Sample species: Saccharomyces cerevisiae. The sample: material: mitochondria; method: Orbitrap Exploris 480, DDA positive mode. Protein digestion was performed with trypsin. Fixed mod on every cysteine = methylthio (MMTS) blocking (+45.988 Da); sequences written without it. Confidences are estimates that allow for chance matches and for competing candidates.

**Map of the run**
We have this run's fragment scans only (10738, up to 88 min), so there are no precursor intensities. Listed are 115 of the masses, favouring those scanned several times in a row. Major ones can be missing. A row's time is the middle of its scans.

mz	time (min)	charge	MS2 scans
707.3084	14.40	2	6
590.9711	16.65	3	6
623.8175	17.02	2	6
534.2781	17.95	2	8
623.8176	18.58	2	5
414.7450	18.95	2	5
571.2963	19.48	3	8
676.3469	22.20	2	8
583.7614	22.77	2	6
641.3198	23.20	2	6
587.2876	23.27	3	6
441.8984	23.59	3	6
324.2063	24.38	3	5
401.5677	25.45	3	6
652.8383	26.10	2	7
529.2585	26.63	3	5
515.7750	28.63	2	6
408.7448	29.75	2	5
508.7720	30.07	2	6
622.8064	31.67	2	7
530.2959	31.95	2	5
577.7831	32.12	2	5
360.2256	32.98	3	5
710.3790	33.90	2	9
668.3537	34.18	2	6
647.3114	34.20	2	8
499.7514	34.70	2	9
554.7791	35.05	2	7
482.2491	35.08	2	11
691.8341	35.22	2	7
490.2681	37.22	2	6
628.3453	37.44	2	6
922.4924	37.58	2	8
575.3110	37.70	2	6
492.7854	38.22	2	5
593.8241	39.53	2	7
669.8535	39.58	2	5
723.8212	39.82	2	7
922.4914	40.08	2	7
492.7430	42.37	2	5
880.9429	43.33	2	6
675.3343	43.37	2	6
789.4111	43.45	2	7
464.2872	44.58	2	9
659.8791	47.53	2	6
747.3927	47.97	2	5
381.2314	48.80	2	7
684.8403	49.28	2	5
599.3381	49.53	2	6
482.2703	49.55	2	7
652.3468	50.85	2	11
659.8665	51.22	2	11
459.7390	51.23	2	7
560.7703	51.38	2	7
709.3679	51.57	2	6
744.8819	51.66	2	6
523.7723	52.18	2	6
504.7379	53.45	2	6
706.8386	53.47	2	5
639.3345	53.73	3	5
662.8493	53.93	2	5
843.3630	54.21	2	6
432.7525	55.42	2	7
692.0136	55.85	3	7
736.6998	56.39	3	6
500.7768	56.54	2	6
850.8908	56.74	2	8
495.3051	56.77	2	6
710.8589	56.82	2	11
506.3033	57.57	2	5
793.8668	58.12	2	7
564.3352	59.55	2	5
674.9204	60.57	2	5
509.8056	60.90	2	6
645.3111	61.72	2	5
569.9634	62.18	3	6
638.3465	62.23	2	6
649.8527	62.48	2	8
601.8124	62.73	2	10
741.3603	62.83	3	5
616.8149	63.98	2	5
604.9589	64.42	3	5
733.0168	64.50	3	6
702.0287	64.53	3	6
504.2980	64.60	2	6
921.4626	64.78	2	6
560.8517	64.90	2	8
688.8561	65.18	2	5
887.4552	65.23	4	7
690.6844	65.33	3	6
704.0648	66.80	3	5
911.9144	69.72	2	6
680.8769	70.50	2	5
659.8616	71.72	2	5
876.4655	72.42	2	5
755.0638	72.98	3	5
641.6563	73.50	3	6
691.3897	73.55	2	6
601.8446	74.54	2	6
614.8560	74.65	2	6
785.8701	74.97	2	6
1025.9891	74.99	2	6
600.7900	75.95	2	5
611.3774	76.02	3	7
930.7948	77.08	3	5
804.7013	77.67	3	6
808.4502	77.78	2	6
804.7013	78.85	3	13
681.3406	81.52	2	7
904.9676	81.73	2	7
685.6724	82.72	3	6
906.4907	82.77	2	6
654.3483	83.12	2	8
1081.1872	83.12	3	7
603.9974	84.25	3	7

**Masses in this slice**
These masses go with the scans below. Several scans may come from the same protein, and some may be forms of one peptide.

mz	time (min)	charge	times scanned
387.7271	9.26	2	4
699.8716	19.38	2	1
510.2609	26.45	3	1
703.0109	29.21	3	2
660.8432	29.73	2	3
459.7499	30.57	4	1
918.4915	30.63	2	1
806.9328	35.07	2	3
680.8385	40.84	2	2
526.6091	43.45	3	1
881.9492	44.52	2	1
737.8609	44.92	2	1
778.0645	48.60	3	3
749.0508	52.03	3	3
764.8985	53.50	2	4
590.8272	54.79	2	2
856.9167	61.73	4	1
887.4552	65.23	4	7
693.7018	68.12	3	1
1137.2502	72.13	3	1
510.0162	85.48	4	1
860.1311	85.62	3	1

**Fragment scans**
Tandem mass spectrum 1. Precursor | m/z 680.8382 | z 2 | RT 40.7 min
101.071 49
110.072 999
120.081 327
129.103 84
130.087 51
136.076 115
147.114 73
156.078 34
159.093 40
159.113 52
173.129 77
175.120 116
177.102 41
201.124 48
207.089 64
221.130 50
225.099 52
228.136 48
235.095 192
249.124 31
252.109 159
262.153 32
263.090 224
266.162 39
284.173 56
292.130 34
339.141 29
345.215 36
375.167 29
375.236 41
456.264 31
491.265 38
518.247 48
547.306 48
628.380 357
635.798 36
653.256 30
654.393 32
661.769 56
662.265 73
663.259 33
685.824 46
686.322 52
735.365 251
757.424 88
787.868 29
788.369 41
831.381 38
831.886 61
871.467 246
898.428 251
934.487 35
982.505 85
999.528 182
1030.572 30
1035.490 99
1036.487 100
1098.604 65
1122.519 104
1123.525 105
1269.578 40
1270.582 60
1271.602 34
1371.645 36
Identified fragments: 101.071: immonium Q, 175.120: y1, 235.095: a2, 262.153: y2, 263.090: b2, 375.236: y3, 491.265: y9-18^2+, 628.380: y6, 757.424: y7, 871.467: y8, 982.505: y9-17, 999.528: y9, 1098.604: y10
Shortlist: {"CLVQNEPGVLSR": 0.99}
From: Acetolactate synthase small subunit, mitochondrial (ILV6, P25605)

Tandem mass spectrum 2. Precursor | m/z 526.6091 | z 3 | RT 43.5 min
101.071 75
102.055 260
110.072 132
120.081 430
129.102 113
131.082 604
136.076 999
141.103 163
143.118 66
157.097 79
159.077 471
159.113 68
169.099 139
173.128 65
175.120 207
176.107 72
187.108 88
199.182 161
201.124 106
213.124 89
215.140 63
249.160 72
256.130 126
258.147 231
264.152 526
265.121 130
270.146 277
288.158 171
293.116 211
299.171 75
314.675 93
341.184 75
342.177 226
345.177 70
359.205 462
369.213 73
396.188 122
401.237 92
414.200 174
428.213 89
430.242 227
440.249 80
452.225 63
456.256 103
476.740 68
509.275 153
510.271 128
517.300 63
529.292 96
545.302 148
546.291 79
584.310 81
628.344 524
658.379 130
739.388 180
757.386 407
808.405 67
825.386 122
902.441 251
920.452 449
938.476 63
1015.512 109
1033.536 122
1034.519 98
Identified fragments: 102.055: immonium E, 131.082: a2, 136.076: immonium Y, 141.103: int. PA-28, 159.077: b2, 159.113: int. VS-28, 169.099: int. PA, 173.128: int. SI-28, 175.120: y1, 187.108: int. VS, 201.124: int. SI, 256.130: int. APS, 258.147: b3, 264.152: y5^2+, 265.121: int. YE-28, 270.146: int. TPA, 288.158: int. SSI, 293.116: int. YE, 314.675: y6^2+, 342.177: y3-17, 345.177: b4, 359.205: y3, 414.200: b5-18, 430.242: y4, 510.271: y5-17, 628.344: y6, 658.379: b7, 757.386: y7, 902.441: y8-18, 920.452: y8, 1033.536: y9
Shortlist: {"SAVSSIIYETPAPSR": 0.99}
From: Acetolactate synthase small subunit, mitochondrial (ILV6, P25605)

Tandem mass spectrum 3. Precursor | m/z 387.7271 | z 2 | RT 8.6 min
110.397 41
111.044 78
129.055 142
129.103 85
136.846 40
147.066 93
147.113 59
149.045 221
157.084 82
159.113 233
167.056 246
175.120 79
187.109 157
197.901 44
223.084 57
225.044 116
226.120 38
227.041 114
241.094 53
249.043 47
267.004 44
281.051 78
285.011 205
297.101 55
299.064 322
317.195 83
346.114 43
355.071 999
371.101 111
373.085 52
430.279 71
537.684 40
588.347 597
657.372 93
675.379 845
Identified fragments: 159.113: a2, 175.120: y1, 187.109: b2, 226.120: b3-18, 317.195: y3, 430.279: y4, 588.347: y6, 657.372: y7-18, 675.379: y7
Shortlist: {"VSGTLAAR": 0.99}
From: Acetolactate synthase small subunit, mitochondrial (ILV6, P25605)

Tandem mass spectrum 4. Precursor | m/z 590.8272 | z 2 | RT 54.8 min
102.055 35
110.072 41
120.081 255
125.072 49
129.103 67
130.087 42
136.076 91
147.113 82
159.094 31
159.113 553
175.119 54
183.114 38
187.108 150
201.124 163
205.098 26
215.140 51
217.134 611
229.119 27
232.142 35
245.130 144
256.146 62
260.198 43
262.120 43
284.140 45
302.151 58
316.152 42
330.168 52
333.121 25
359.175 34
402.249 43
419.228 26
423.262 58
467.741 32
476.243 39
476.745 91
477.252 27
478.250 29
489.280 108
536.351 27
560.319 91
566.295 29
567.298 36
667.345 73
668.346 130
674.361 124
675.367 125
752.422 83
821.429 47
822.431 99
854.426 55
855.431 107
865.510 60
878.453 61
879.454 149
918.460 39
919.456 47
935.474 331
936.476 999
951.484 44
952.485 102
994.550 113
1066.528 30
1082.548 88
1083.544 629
Identified fragments: 102.055: immonium E, 129.103: y1-18, 130.087: y1-17, 136.076: immonium Y, 147.113: y1, 159.113: a2, 187.108: b2, 260.198: y2, 316.152: b3, 423.262: y3, 536.351: y4, 752.422: y6, 865.510: y7, 994.550: y8
Shortlist: {"SVELSELYLK": 0.99}
From: ER membrane protein complex subunit 2 (EMC2, P47133)

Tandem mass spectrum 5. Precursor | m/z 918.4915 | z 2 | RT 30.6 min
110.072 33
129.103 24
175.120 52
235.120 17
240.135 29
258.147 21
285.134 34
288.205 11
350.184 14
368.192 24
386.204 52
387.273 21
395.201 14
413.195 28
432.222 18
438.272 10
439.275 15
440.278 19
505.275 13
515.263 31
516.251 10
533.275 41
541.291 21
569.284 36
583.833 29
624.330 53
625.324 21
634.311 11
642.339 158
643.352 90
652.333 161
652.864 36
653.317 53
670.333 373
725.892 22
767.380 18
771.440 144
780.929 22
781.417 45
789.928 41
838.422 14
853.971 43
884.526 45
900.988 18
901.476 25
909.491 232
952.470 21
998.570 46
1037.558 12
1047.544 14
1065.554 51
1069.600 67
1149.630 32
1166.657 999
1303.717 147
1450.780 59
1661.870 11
Identified fragments: 110.072: immonium H, 175.120: y1, 235.120: int. HP, 240.135: b2-18, 258.147: b2, 285.134: int. FH, 288.205: y2, 368.192: b3-18, 386.204: b3, 387.273: y3, 413.195: int. QFH, 505.275: a4, 515.263: b4-18, 516.251: b4-17, 533.275: b4, 541.291: int. KQFH, 583.833: y11^2+, 642.339: a5, 643.352: y12-18^2+, 670.333: b5, 725.892: y13^2+, 767.380: b6, 771.440: y7, 780.929: y14-18^2+, 781.417: y14-17^2+, 789.928: y14^2+, 838.422: b7, 853.971: y15^2+, 884.526: y8, 909.491: parent-18^2+, 952.470: b8, 998.570: y9, 1037.558: a9, 1047.544: b9-18, 1065.554: b9, 1069.600: y10, 1149.630: y11-17, 1166.657: y11, 1303.717: y12, 1450.780: y13, 1661.870: b15
Shortlist: {"EKQFHPANLPASEVLR": 0.99}
From: Acetolactate synthase small subunit, mitochondrial (ILV6, P25605)

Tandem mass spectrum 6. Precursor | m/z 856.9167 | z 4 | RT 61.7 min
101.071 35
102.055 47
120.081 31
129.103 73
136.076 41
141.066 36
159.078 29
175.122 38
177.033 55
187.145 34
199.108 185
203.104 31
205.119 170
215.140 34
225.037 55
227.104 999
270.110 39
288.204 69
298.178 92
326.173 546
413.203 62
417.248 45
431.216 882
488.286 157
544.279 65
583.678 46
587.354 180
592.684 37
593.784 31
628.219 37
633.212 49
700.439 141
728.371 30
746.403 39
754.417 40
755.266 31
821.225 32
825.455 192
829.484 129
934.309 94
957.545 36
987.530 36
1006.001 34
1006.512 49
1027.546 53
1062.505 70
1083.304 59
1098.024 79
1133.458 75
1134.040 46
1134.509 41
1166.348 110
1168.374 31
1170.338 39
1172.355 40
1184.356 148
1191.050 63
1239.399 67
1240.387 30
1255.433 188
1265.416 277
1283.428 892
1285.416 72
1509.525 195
Identified fragments: 101.071: immonium Q, 102.055: immonium E, 120.081: immonium F, 136.076: immonium Y, 141.066: b2-18, 159.078: b2, 175.122: y1, 270.110: b3-18, 288.204: y2, 417.248: y3, 488.286: y4, 587.354: y5, 700.439: y6, 829.484: y7, 957.545: y8, 1027.546: y9-17, 1062.505: b19^2+, 1098.024: b20^2+, 1191.050: b22^2+
Shortlist: {"GTEYFEDLLLHHHTSTNAGAADSQELVAEIR": 0.90}
From: Acetolactate synthase small subunit, mitochondrial (ILV6, P25605)

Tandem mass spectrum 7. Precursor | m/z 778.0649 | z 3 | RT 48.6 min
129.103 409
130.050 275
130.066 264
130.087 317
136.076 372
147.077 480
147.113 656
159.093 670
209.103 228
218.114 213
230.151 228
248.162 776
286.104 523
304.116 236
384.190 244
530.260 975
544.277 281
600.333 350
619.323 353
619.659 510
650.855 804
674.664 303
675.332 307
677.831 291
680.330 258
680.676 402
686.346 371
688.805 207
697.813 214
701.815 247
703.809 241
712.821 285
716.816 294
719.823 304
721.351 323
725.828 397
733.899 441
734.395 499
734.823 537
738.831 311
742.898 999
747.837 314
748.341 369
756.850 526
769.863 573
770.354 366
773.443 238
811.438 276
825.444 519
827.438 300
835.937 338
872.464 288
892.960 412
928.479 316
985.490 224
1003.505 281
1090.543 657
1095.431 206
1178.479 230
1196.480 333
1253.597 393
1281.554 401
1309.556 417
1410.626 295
Identified fragments: 159.093: immonium W, 209.103: b2, 530.260: y6-18, 600.333: b11^2+, 650.855: b12^2+, 733.899: b14-18^2+, 734.395: b14-18^2+ iso1, 742.898: b14^2+, 773.443: b7, 835.937: b15^2+, 892.960: b16^2+, 928.479: b17^2+, 985.490: b18^2+, 1003.505: y19-17^2+
Shortlist: {"HATRPPLPTLDTPSWNANSAVS": 0.90}
From: Acetolactate synthase small subunit, mitochondrial (ILV6, P25605)

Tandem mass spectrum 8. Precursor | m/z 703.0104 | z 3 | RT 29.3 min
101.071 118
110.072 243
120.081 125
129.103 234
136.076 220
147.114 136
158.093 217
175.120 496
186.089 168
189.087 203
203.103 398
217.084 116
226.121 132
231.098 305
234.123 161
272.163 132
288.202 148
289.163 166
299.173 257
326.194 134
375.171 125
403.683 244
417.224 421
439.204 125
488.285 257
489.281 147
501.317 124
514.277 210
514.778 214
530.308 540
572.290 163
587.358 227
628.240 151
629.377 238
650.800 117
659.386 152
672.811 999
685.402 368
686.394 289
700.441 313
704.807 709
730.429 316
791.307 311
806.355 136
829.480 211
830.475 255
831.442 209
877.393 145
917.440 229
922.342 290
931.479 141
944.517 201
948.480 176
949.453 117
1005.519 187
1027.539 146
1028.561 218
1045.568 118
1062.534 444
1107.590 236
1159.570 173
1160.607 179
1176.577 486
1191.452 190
Compared with scan 6, this peptide measures about 1317.63 Da lighter. Recurring here: scan 6's y1, y2, y4, y5, y6 and y7. Moved by the same mass, divided by the ion's charge: scan 6's b19^2+ to 403.683 (b8^2+ here), b20^2+ to 439.204 (b9^2+ here).
Identified fragments: 101.071: immonium Q, 110.072: immonium H, 158.093: y1-17, 175.120: y1, 288.202: y2, 375.171: b7^2+, 403.683: b8^2+, 439.204: b9^2+, 488.285: y4, 514.277: y9-17^2+, 514.778: y9-17^2+ iso1, 587.358: y5, 700.441: y6, 806.355: b8, 829.480: y7, 877.393: b9, 1027.539: y9-17
Shortlist: {"HHTSTNAGAADSQELVAEIR": 0.90}
From: Acetolactate synthase small subunit, mitochondrial (ILV6, P25605)

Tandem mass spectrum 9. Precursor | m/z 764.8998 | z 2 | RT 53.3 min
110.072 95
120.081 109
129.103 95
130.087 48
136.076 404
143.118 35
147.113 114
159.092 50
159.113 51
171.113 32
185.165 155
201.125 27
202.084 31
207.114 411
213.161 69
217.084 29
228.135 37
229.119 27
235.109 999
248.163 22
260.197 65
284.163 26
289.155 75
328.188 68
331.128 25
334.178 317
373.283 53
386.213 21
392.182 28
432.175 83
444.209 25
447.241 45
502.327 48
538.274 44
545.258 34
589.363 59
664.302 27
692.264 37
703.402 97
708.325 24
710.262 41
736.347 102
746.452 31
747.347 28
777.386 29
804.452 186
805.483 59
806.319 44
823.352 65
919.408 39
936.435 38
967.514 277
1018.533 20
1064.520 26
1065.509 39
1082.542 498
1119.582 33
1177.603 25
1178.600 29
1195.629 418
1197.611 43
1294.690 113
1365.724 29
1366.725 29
Identified fragments: 129.103: y1-18, 130.087: y1-17, 136.076: immonium Y, 143.118: int. AV-28, 147.113: y1, 171.113: int. AV, 185.165: int. VL-28, 201.125: int. LD-28, 202.084: int. NS, 207.114: a2, 213.161: int. VL, 217.084: int. SE, 229.119: int. LD, 235.109: b2, 260.197: y2, 328.188: int. VLD, 331.128: int. NSE, 334.178: b3, 373.283: y3, 392.182: int. LDY, 432.175: int. TNSE, 444.209: int. NSEI, 502.327: y4, 589.363: y5, 703.402: y6, 804.452: y7, 967.514: y8, 1065.509: y9-17, 1082.542: y9, 1178.600: y10-17, 1195.629: y10, 1294.690: y11, 1365.724: y12, 1366.725: y12 iso1
Shortlist: {"YAVLDYTNSEIIK": 0.99}
From: Acetolactate synthase small subunit, mitochondrial (ILV6, P25605)

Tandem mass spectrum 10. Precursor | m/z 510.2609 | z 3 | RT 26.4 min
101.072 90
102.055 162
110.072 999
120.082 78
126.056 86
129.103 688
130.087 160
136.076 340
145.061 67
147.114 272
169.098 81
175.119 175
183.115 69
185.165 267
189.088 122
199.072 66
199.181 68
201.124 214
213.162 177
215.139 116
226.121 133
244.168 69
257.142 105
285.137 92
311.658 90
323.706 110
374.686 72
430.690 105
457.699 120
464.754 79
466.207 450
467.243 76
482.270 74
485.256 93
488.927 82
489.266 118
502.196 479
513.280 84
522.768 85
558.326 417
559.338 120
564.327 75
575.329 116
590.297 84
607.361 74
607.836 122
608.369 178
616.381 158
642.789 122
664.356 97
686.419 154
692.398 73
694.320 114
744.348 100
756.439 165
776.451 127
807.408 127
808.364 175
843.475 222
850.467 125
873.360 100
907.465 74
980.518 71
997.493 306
Identified fragments: 110.072: immonium H, 120.082: immonium F, 175.119: y1, 257.142: a2, 285.137: b2, 311.658: b5^2+, 374.686: b7-18^2+, 467.243: b4-18, 485.256: b4, 488.927: parent-64^3+, 489.266: parent-64^3+ iso1, 522.768: y10^2+, 616.381: y6, 756.439: y8-64, 843.475: y9-64, 907.465: y9
Shortlist: {"HFSIHSGM(+15.99)GSALLR": 0.90}
From: tRNA-dihydrouridine(20) synthase [NAD(P)+] (SMM1, P53720)

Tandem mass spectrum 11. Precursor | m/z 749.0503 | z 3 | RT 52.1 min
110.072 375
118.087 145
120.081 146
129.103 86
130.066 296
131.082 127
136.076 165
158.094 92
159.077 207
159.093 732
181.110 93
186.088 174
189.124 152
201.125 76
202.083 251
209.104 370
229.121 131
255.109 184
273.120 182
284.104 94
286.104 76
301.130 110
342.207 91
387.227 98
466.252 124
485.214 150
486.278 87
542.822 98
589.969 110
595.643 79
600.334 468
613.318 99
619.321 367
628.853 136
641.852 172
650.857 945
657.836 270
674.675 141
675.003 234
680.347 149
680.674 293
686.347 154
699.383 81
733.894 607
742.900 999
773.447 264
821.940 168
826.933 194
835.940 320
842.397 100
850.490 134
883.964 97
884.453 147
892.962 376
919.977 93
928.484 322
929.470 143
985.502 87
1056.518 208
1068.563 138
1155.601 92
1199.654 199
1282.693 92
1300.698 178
Compared with scan 7, the neutral mass is about 87.04 Da lighter. Recurring here: scan 7's b7, b11^2+, b12^2+, b14^2+, b15^2+, b16^2+, b17^2+ and b18^2+.
Identified fragments: 110.072: immonium H, 118.087: y1, 131.082: int. SA-28, 158.094: int. NA-28, 159.077: int. SA, 159.093: immonium W, 181.110: a2, 186.088: int. NA, 189.124: y2, 201.125: int. LD-28, 202.083: int. NS, 209.104: b2, 229.121: int. LD, 255.109: int. ANS-18, 273.120: int. ANS, 301.130: int. WN, 387.227: b7^2+, 466.252: b4, 485.214: int. PSWN, 486.278: b9^2+, 542.822: b10^2+, 600.334: b11^2+, 641.852: b12-18^2+, 650.857: b12^2+, 699.383: b13^2+, 733.894: b14-18^2+, 742.900: b14^2+, 773.447: b7, 826.933: b15-18^2+, 835.940: b15^2+, 883.964: b16-18^2+, 884.453: b16-17^2+, 892.962: b16^2+, 928.484: b17^2+, 985.502: b18^2+, 1199.654: b11, 1282.693: b12-18, 1300.698: b12
Shortlist: {"HATRPPLPTLDTPSWNANSAV": 0.99}
From: Acetolactate synthase small subunit, mitochondrial (ILV6, P25605)

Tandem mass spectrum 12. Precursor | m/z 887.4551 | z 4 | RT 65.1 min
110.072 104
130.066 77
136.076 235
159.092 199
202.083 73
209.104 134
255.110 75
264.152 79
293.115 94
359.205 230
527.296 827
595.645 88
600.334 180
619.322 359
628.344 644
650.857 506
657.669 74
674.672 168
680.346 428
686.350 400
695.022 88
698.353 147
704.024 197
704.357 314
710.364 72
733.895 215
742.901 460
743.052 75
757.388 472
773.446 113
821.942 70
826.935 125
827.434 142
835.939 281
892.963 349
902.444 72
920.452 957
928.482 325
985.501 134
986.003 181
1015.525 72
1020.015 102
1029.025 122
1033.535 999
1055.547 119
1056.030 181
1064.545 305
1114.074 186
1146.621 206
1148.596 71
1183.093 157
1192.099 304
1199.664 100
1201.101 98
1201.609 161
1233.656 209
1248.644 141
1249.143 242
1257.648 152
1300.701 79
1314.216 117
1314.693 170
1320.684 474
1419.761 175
Compared with scan 7, this peptide measures about 1214.62 Da heavier. Shared peaks include scan 7's b7, b11^2+, b12^2+, b14^2+, b15^2+, b16^2+, b17^2+ and b18^2+.
Identified fragments: 110.072: immonium H, 136.076: immonium Y, 159.092: immonium W, 202.083: int. NS, 209.104: b2, 264.152: y5^2+, 293.115: int. YE, 359.205: y3, 527.296: y5, 595.645: b16^3+, 600.334: b11^2+, 619.322: b17^3+, 628.344: y6, 650.857: b12^2+, 686.350: b19^3+, 733.895: b14-18^2+, 742.901: b14^2+, 743.052: b21^3+, 757.388: y7, 773.446: b7, 826.935: b15-18^2+, 827.434: b15-17^2+, 835.939: b15^2+, 892.963: b16^2+, 902.444: y8-18, 920.452: y8, 928.482: b17^2+, 985.501: b18^2+, 986.003: b18^2+ iso1, 1015.525: y9-18, 1020.015: b19-18^2+, 1029.025: b19^2+, 1033.535: y9, 1056.030: b20-17^2+, 1064.545: b20^2+, 1114.074: b21^2+, 1146.621: y10, 1192.099: b23-18^2+, 1199.664: b11, 1201.101: b23^2+, 1201.609: b23^2+ iso1, 1233.656: y11, 1248.644: b24-18^2+, 1249.143: b24-17^2+, 1257.648: b24^2+, 1300.701: b12, 1320.684: y12, 1419.761: y13
Shortlist: {"HATRPPLPTLDTPSWNANSAVSSIIYETPAPSR": 0.99}
From: Acetolactate synthase small subunit, mitochondrial (ILV6, P25605)

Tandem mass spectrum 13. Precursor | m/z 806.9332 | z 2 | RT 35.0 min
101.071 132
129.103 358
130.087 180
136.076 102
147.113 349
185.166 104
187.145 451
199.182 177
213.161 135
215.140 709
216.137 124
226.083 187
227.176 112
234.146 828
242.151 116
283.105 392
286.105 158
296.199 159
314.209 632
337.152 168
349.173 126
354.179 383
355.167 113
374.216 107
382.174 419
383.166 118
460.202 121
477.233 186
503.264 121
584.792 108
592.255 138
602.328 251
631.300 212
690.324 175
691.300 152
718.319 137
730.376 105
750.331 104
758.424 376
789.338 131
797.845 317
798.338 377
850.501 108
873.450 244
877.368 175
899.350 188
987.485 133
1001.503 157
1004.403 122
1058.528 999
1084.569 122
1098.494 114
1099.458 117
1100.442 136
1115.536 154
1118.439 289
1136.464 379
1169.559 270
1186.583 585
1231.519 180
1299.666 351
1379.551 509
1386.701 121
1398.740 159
Identified fragments: 101.071: immonium Q, 187.145: a2, 215.140: b2, 296.199: b3-18, 314.209: b3, 374.216: y3, 503.264: y4, 584.792: y11-18^2+, 602.328: y5, 758.424: y7, 873.450: y8, 1001.503: y9, 1058.528: y10, 1169.559: y11-17, 1186.583: y11, 1299.666: y12, 1398.740: y13
Shortlist: {"TIVLQGQDGVVEQAR": 0.99}
From: Acetolactate synthase small subunit, mitochondrial (ILV6, P25605)

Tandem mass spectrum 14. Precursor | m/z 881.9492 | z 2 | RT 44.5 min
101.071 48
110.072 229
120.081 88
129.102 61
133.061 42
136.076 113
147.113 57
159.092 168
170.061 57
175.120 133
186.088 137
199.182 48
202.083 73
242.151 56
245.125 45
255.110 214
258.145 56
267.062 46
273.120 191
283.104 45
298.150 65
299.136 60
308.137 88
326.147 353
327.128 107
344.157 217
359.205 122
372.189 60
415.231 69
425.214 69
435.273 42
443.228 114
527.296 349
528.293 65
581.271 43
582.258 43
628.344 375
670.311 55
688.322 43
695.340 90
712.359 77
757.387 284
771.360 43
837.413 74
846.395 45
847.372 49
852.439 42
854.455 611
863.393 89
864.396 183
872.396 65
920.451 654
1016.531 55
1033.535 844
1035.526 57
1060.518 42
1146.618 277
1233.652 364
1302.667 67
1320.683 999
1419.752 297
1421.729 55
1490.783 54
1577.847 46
Relative to scan 2, this peptide measures about 185.08 Da heavier. Shared peaks include scan 2's y1, y3, y6, y7, y8 and y9. Shifted by that mass: scan 2's b2 to 344.157 (b4 here), b3 to 443.228 (b5 here).
Identified fragments: 136.076: immonium Y, 175.120: y1, 186.088: b2, 202.083: int. NS, 245.125: a3, 255.110: b3-18, 258.145: int. SAV, 273.120: b3, 326.147: b4-18, 327.128: b4-17, 344.157: b4, 359.205: y3, 372.189: int. NSAV, 415.231: a5, 425.214: b5-18, 443.228: b5, 527.296: y5, 628.344: y6, 712.359: b8-18, 757.387: y7, 920.451: y8, 1033.535: y9, 1146.618: y10, 1233.652: y11, 1302.667: y12-18, 1320.683: y12, 1419.752: y13, 1490.783: y14
Shortlist: {"ANSAVSSIIYETPAPSR": 0.99}
From: Acetolactate synthase small subunit, mitochondrial (ILV6, P25605)

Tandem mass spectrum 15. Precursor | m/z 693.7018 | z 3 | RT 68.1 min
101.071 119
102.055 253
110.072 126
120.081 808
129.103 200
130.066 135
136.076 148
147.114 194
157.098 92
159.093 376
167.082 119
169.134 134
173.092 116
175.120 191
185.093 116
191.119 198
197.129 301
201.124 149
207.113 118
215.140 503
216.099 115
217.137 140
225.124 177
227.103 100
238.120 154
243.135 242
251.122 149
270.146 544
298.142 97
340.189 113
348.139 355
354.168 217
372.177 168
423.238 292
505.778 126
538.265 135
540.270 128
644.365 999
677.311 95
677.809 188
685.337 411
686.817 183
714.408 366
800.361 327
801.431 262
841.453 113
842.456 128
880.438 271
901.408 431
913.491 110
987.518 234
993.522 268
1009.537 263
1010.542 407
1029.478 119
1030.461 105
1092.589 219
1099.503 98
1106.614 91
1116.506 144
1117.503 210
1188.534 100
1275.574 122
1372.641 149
Identified fragments: 102.055: immonium E, 110.072: immonium H, 129.103: y1-18, 147.114: y1, 159.093: immonium W, 217.137: a2, 714.408: y6, 801.431: y7, 880.438: b9, 987.518: y8, 993.522: b10, 1092.589: b11
Shortlist: {"LMALAHGADLVWSPEIIDK": 0.90}
From: tRNA-dihydrouridine(20) synthase [NAD(P)+] (SMM1, P53720)

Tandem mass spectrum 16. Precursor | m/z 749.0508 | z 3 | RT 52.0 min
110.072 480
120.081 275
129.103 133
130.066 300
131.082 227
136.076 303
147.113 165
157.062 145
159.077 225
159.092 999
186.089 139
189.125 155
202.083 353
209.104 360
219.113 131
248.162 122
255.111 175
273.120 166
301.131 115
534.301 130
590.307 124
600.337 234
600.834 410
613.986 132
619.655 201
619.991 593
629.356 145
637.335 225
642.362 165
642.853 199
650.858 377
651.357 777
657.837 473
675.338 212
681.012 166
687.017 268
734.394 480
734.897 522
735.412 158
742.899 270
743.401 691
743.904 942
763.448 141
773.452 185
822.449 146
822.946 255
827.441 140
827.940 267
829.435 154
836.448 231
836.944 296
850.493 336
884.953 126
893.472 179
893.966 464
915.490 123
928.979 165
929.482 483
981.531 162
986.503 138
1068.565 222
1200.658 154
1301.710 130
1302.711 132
The same precursor as scan 11 and at about the same time. The peaks in common include that scan's b2, b7, b11^2+, b12^2+, b14^2+ and y2.
Identified fragments: 110.072: immonium H, 159.092: immonium W, 189.125: y2, 209.104: b2, 255.111: int. ANS-18, 273.120: int. ANS, 534.301: b10-17^2+, 600.337: b11^2+, 642.362: b6-18, 650.858: b12^2+, 734.394: b14-17^2+, 734.897: b14-17^2+ iso1, 742.899: b14^2+, 773.452: b7, 827.441: b15-17^2+, 827.940: b15-17^2+ iso1
Shortlist: {"HATRPPLPTLDTPSWNANSAV": 0.80, "none of these": 0.20}
From: Acetolactate synthase small subunit, mitochondrial (ILV6, P25605), if the peptide is right

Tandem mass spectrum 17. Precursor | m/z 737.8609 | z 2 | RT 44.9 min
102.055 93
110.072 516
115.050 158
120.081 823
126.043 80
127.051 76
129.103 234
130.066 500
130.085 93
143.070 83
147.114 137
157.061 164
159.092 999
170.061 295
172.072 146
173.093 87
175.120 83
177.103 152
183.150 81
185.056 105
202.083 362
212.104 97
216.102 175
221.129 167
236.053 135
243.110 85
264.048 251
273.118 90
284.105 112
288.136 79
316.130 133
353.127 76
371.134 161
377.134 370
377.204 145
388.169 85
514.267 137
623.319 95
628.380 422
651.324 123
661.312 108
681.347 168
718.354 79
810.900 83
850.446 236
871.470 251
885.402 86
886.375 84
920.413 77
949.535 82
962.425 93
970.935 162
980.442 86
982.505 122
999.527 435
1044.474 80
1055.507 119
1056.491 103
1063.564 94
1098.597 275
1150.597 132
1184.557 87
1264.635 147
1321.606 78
Compared with scan 1, the neutral mass is about 114.05 Da heavier. Recurring here: that scan's y1, y6, y8, y9 and y10. Moved by the same mass: that scan's b2 to 377.134 (b3 here).
Identified fragments: 102.055: immonium E, 175.120: y1, 236.053: a2, 264.048: b2, 377.134: b3, 628.380: y6, 871.470: y8, 982.505: y9-17, 999.527: y9, 1098.597: y10
Shortlist: {"NCLVQNEPGVLSR": 0.99}
From: Acetolactate synthase small subunit, mitochondrial (ILV6, P25605)

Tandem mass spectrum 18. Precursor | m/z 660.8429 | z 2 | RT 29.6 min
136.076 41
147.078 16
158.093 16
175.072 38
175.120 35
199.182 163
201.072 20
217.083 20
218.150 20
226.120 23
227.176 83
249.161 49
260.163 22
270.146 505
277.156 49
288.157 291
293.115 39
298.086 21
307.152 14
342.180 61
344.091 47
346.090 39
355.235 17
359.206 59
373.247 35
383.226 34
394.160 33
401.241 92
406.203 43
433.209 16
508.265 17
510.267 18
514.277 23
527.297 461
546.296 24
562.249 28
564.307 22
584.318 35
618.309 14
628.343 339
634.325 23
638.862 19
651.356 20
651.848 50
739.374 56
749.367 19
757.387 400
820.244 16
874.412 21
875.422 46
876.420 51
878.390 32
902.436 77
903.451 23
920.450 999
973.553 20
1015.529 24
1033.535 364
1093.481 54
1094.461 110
Against scan 2, this peptide measures about 257.13 Da lighter. The peaks in common include that scan's y1, y3, y6, y7, y8 and y9. Moved by the same mass: scan 2's b7 to 401.241 (b4 here).
Identified fragments: 136.076: immonium Y, 147.078: a2, 158.093: y1-17, 175.072: b2, 175.120: y1, 199.182: int. II-28, 227.176: int. II, 249.161: int. IY-28, 260.163: a3, 270.146: b3-18, 277.156: int. IY, 288.157: b3, 293.115: int. YE, 342.180: y3-17, 359.206: y3, 373.247: a4, 383.226: b4-18, 394.160: int. YET, 401.241: b4, 508.265: y9-18^2+, 510.267: y5-17, 527.297: y5, 546.296: b5-18, 564.307: b5, 628.343: y6, 739.374: y7-18, 757.387: y7, 902.436: y8-18, 920.450: y8, 1015.529: y9-18, 1033.535: y9
Shortlist: {"SSIIYETPAPSR": 0.99}
From: Acetolactate synthase small subunit, mitochondrial (ILV6, P25605)

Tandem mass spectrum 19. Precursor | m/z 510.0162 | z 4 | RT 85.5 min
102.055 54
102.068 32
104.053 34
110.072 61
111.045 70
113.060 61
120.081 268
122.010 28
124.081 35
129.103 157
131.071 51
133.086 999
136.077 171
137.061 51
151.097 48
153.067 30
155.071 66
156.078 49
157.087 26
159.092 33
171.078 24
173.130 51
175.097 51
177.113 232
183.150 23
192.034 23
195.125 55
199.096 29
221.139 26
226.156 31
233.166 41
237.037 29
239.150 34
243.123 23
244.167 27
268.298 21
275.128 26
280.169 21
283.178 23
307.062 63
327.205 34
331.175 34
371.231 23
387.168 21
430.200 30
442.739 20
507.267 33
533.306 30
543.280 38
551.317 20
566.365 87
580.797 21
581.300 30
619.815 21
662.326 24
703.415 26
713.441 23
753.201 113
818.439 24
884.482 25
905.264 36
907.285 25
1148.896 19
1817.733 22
Identified fragments: 102.055: immonium E, 110.072: immonium H, 120.081: immonium F, 136.077: immonium Y, 156.078: y1, 173.130: a2, 275.128: y2-18, 371.231: int. SLLG, 430.200: y3, 442.739: y7^2+, 507.267: y8^2+, 543.280: y4, 580.797: y9^2+, 581.300: y9^2+ iso1, 662.326: y10^2+, 884.482: y7
Shortlist: {"ISLLGTEYFEDLLLHHH": 0.90}
From: Acetolactate synthase small subunit, mitochondrial (ILV6, P25605)

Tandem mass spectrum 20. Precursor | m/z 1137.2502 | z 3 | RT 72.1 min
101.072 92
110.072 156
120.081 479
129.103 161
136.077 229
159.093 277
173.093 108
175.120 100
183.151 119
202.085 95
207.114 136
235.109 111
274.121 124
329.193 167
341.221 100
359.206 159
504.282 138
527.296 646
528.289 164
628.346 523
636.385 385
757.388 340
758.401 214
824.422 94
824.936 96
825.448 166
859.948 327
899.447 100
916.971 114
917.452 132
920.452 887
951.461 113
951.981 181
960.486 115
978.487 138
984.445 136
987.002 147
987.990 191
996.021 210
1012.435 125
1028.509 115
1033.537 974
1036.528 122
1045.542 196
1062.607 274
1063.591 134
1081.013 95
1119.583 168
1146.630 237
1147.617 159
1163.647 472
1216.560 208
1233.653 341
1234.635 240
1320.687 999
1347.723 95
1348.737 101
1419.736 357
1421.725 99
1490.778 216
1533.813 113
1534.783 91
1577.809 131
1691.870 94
Compared with scan 12, the neutral mass is about 137.06 Da lighter. The peaks in common include scan 12's y6, y7, y8, y9, y10, y11, y12 and y13. Shifted by that mass, divided by the ion's charge: scan 12's b7 to 636.385 (b6 here), b11 to 1062.607 (b10 here), b12 to 1163.647 (b11 here), b16^2+ to 824.422 (b15^2+ here), b17^2+ to 859.948 (b16^2+ here).
Identified fragments: 136.077: immonium Y, 159.093: immonium W, 173.093: b2, 175.120: y1, 202.085: int. NS, 207.114: y4-17^2+, 274.121: int. SW, 329.193: b3, 359.206: y3, 527.296: y5, 628.346: y6, 636.385: b6, 757.388: y7, 758.401: b14-18^2+, 824.422: b15^2+, 859.948: b16^2+, 916.971: b17^2+, 920.452: y8, 951.981: b18-17^2+, 960.486: b18^2+, 987.002: b19-18^2+, 996.021: b19^2+, 1033.537: y9, 1036.528: b20-18^2+, 1045.542: b20^2+, 1062.607: b10, 1146.630: y10, 1163.647: b11, 1233.653: y11, 1320.687: y12, 1347.723: b13, 1348.737: b13 iso1, 1419.736: y13, 1490.778: y14, 1533.813: b14, 1577.809: y15, 1691.870: y16
Shortlist: {"ATRPPLPTLDTPSWNANSAVSSIIYETPAPSR": 0.99}
From: Acetolactate synthase small subunit, mitochondrial (ILV6, P25605)

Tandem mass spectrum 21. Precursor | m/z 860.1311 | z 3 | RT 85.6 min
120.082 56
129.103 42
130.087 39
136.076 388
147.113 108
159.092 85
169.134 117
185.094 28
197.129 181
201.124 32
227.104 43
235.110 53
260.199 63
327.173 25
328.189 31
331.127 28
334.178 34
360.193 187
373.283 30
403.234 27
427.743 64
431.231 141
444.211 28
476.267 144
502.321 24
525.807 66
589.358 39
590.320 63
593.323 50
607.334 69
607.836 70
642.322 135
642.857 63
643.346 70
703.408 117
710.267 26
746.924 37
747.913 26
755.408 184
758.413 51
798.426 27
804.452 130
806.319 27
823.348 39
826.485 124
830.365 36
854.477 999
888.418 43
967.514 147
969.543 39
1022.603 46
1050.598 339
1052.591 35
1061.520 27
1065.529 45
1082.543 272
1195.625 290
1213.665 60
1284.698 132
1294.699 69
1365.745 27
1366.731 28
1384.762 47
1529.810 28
Compared with scan 9, this peptide measures about 1049.59 Da heavier. The peaks in common include that scan's y5, y6, y7, y8, y9, y10, y11 and y12. Moved by the same mass: scan 9's b2 to 1284.698 (b11 here).
Identified fragments: 129.103: y1-18, 130.087: y1-17, 136.076: immonium Y, 147.113: y1, 169.134: int. VP-28, 197.129: int. VP, 235.110: int. YA, 260.199: y2, 328.189: int. DLV, 331.127: int. NSE, 334.178: int. VYA, 360.193: int. PVY, 373.283: y3, 427.743: b7^2+, 431.231: int. PVYA, 444.211: int. NSEI, 476.267: b8^2+, 502.321: y4, 525.807: b9^2+, 589.358: y5, 607.334: b10^2+, 607.836: b10^2+ iso1, 642.322: b5, 642.857: b11^2+, 703.408: y6, 755.408: b6, 804.452: y7, 826.485: a7, 854.477: b7, 967.514: y8, 1022.603: a9, 1050.598: b9, 1065.529: y9-17, 1082.543: y9, 1195.625: y10, 1213.665: b10, 1284.698: b11, 1294.699: y11, 1365.745: y12, 1366.731: b12-17
Shortlist: {"RQIEDLVPVYAVLDYTNSEIIK": 0.99}
From: Acetolactate synthase small subunit, mitochondrial (ILV6, P25605)

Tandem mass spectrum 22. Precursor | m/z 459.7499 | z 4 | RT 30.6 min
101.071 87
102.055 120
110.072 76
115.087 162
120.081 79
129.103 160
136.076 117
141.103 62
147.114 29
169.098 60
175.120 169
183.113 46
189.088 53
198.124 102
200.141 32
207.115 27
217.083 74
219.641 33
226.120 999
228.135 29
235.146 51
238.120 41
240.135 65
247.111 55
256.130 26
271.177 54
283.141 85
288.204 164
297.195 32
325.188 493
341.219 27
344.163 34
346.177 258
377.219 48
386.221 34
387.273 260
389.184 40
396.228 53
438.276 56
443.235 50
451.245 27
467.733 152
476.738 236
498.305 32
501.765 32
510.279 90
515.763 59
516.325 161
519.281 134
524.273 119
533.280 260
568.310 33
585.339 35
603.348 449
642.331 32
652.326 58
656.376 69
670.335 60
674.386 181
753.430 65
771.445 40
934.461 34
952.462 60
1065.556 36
Same neutral mass as scan 5, at another charge and at about the same time. The peaks in common include scan 5's b4, b5, b8, b9, y1, y2, y3 and y7.
Identified fragments: 101.071: immonium Q, 102.055: a1, 110.072: immonium H, 120.081: immonium F, 141.103: int. PA-28, 169.098: int. PA, 175.120: y1, 189.088: int. SE-28, 200.141: int. NL-28, 217.083: int. SE, 228.135: int. NL, 238.120: int. PAS-18, 240.135: b2-18, 256.130: int. PAS, 271.177: y2-17, 283.141: int. PAN, 288.204: y2, 325.188: int. NLP, 377.219: y7-18^2+, 386.221: y7^2+, 387.273: y3, 396.228: int. PANL, 467.733: b8-18^2+, 476.738: b8^2+, 498.305: y4-18, 524.273: b9-18^2+, 533.280: b4, 585.339: y5-18, 603.348: y5, 652.326: b5-18, 656.376: y6-18, 670.335: b5, 674.386: y6, 753.430: y7-18, 771.445: y7, 934.461: b8-18, 952.462: b8, 1065.556: b9
Shortlist: {"EKQFHPANLPASEVLR": 0.99}
From: Acetolactate synthase small subunit, mitochondrial (ILV6, P25605)

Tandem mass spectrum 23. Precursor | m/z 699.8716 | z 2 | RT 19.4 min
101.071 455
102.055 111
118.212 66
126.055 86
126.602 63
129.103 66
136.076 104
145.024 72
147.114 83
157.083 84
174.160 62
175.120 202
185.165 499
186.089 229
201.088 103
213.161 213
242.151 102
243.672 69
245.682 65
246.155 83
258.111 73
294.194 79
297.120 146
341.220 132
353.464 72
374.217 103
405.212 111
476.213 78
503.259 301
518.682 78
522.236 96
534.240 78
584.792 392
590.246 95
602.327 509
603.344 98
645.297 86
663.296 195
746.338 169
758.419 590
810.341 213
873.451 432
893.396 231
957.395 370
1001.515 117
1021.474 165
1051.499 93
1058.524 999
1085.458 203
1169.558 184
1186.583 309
Compared with scan 13, the neutral mass is about 214.12 Da lighter. Shared peaks include scan 13's y3, y4, y5, y7, y8, y9, y10 and y11.
Identified fragments: 101.071: immonium Q, 102.055: immonium E, 175.120: y1, 185.165: a2, 186.089: int. QG, 213.161: b2, 242.151: int. LQ, 246.155: y2, 258.111: int. EQ, 341.220: b3, 374.217: y3, 503.259: y4, 584.792: y11-18^2+, 602.327: y5, 758.419: y7, 873.451: y8, 1001.515: y9, 1058.524: y10, 1169.558: y11-17, 1186.583: y11
Shortlist: {"VLQGQDGVVEQAR": 0.99}
From: Acetolactate synthase small subunit, mitochondrial (ILV6, P25605)

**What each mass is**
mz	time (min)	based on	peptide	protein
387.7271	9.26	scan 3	VSGTLAAR	ILV6
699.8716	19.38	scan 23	VLQGQDGVVEQAR	ILV6
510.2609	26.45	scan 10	HFSIHSGM(+15.99)GSALLR	SMM1
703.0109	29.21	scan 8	HHTSTNAGAADSQELVAEIR	ILV6
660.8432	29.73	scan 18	SSIIYETPAPSR	ILV6
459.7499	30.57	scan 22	EKQFHPANLPASEVLR	ILV6
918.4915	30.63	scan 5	EKQFHPANLPASEVLR	ILV6
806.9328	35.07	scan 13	TIVLQGQDGVVEQAR	ILV6
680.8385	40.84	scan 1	CLVQNEPGVLSR	ILV6
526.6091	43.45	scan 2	SAVSSIIYETPAPSR	ILV6
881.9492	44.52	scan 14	ANSAVSSIIYETPAPSR	ILV6
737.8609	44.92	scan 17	NCLVQNEPGVLSR	ILV6
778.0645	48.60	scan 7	HATRPPLPTLDTPSWNANSAVS	ILV6
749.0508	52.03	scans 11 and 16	HATRPPLPTLDTPSWNANSAV	ILV6
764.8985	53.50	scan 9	YAVLDYTNSEIIK	ILV6
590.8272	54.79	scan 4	SVELSELYLK	EMC2
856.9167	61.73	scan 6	GTEYFEDLLLHHHTSTNAGAADSQELVAEIR	ILV6
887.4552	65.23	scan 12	HATRPPLPTLDTPSWNANSAVSSIIYETPAPSR	ILV6
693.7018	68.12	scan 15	LMALAHGADLVWSPEIIDK	SMM1
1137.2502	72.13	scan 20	ATRPPLPTLDTPSWNANSAVSSIIYETPAPSR	ILV6
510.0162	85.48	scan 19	ISLLGTEYFEDLLLHHH	ILV6
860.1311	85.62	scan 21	RQIEDLVPVYAVLDYTNSEIIK	ILV6

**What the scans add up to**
- Scans 1, 2, 3, 5, 6, 7, 8, 9, 11, 12, 13, 14, 17, 18, 19, 20, 21, 22 and 23: 18 peptides of Acetolactate synthase small subunit, mitochondrial (ILV6, P25605). These scans cover residues 40-72, 81-101, 122-158 and 166-216 of its 309 residues. Scan 16 may belong here too.
- Scans 10 and 15: 2 peptides of tRNA-dihydrouridine(20) synthase [NAD(P)+] (SMM1, P53720). These scans cover residues 23-41 and 120-133 of its 384 residues.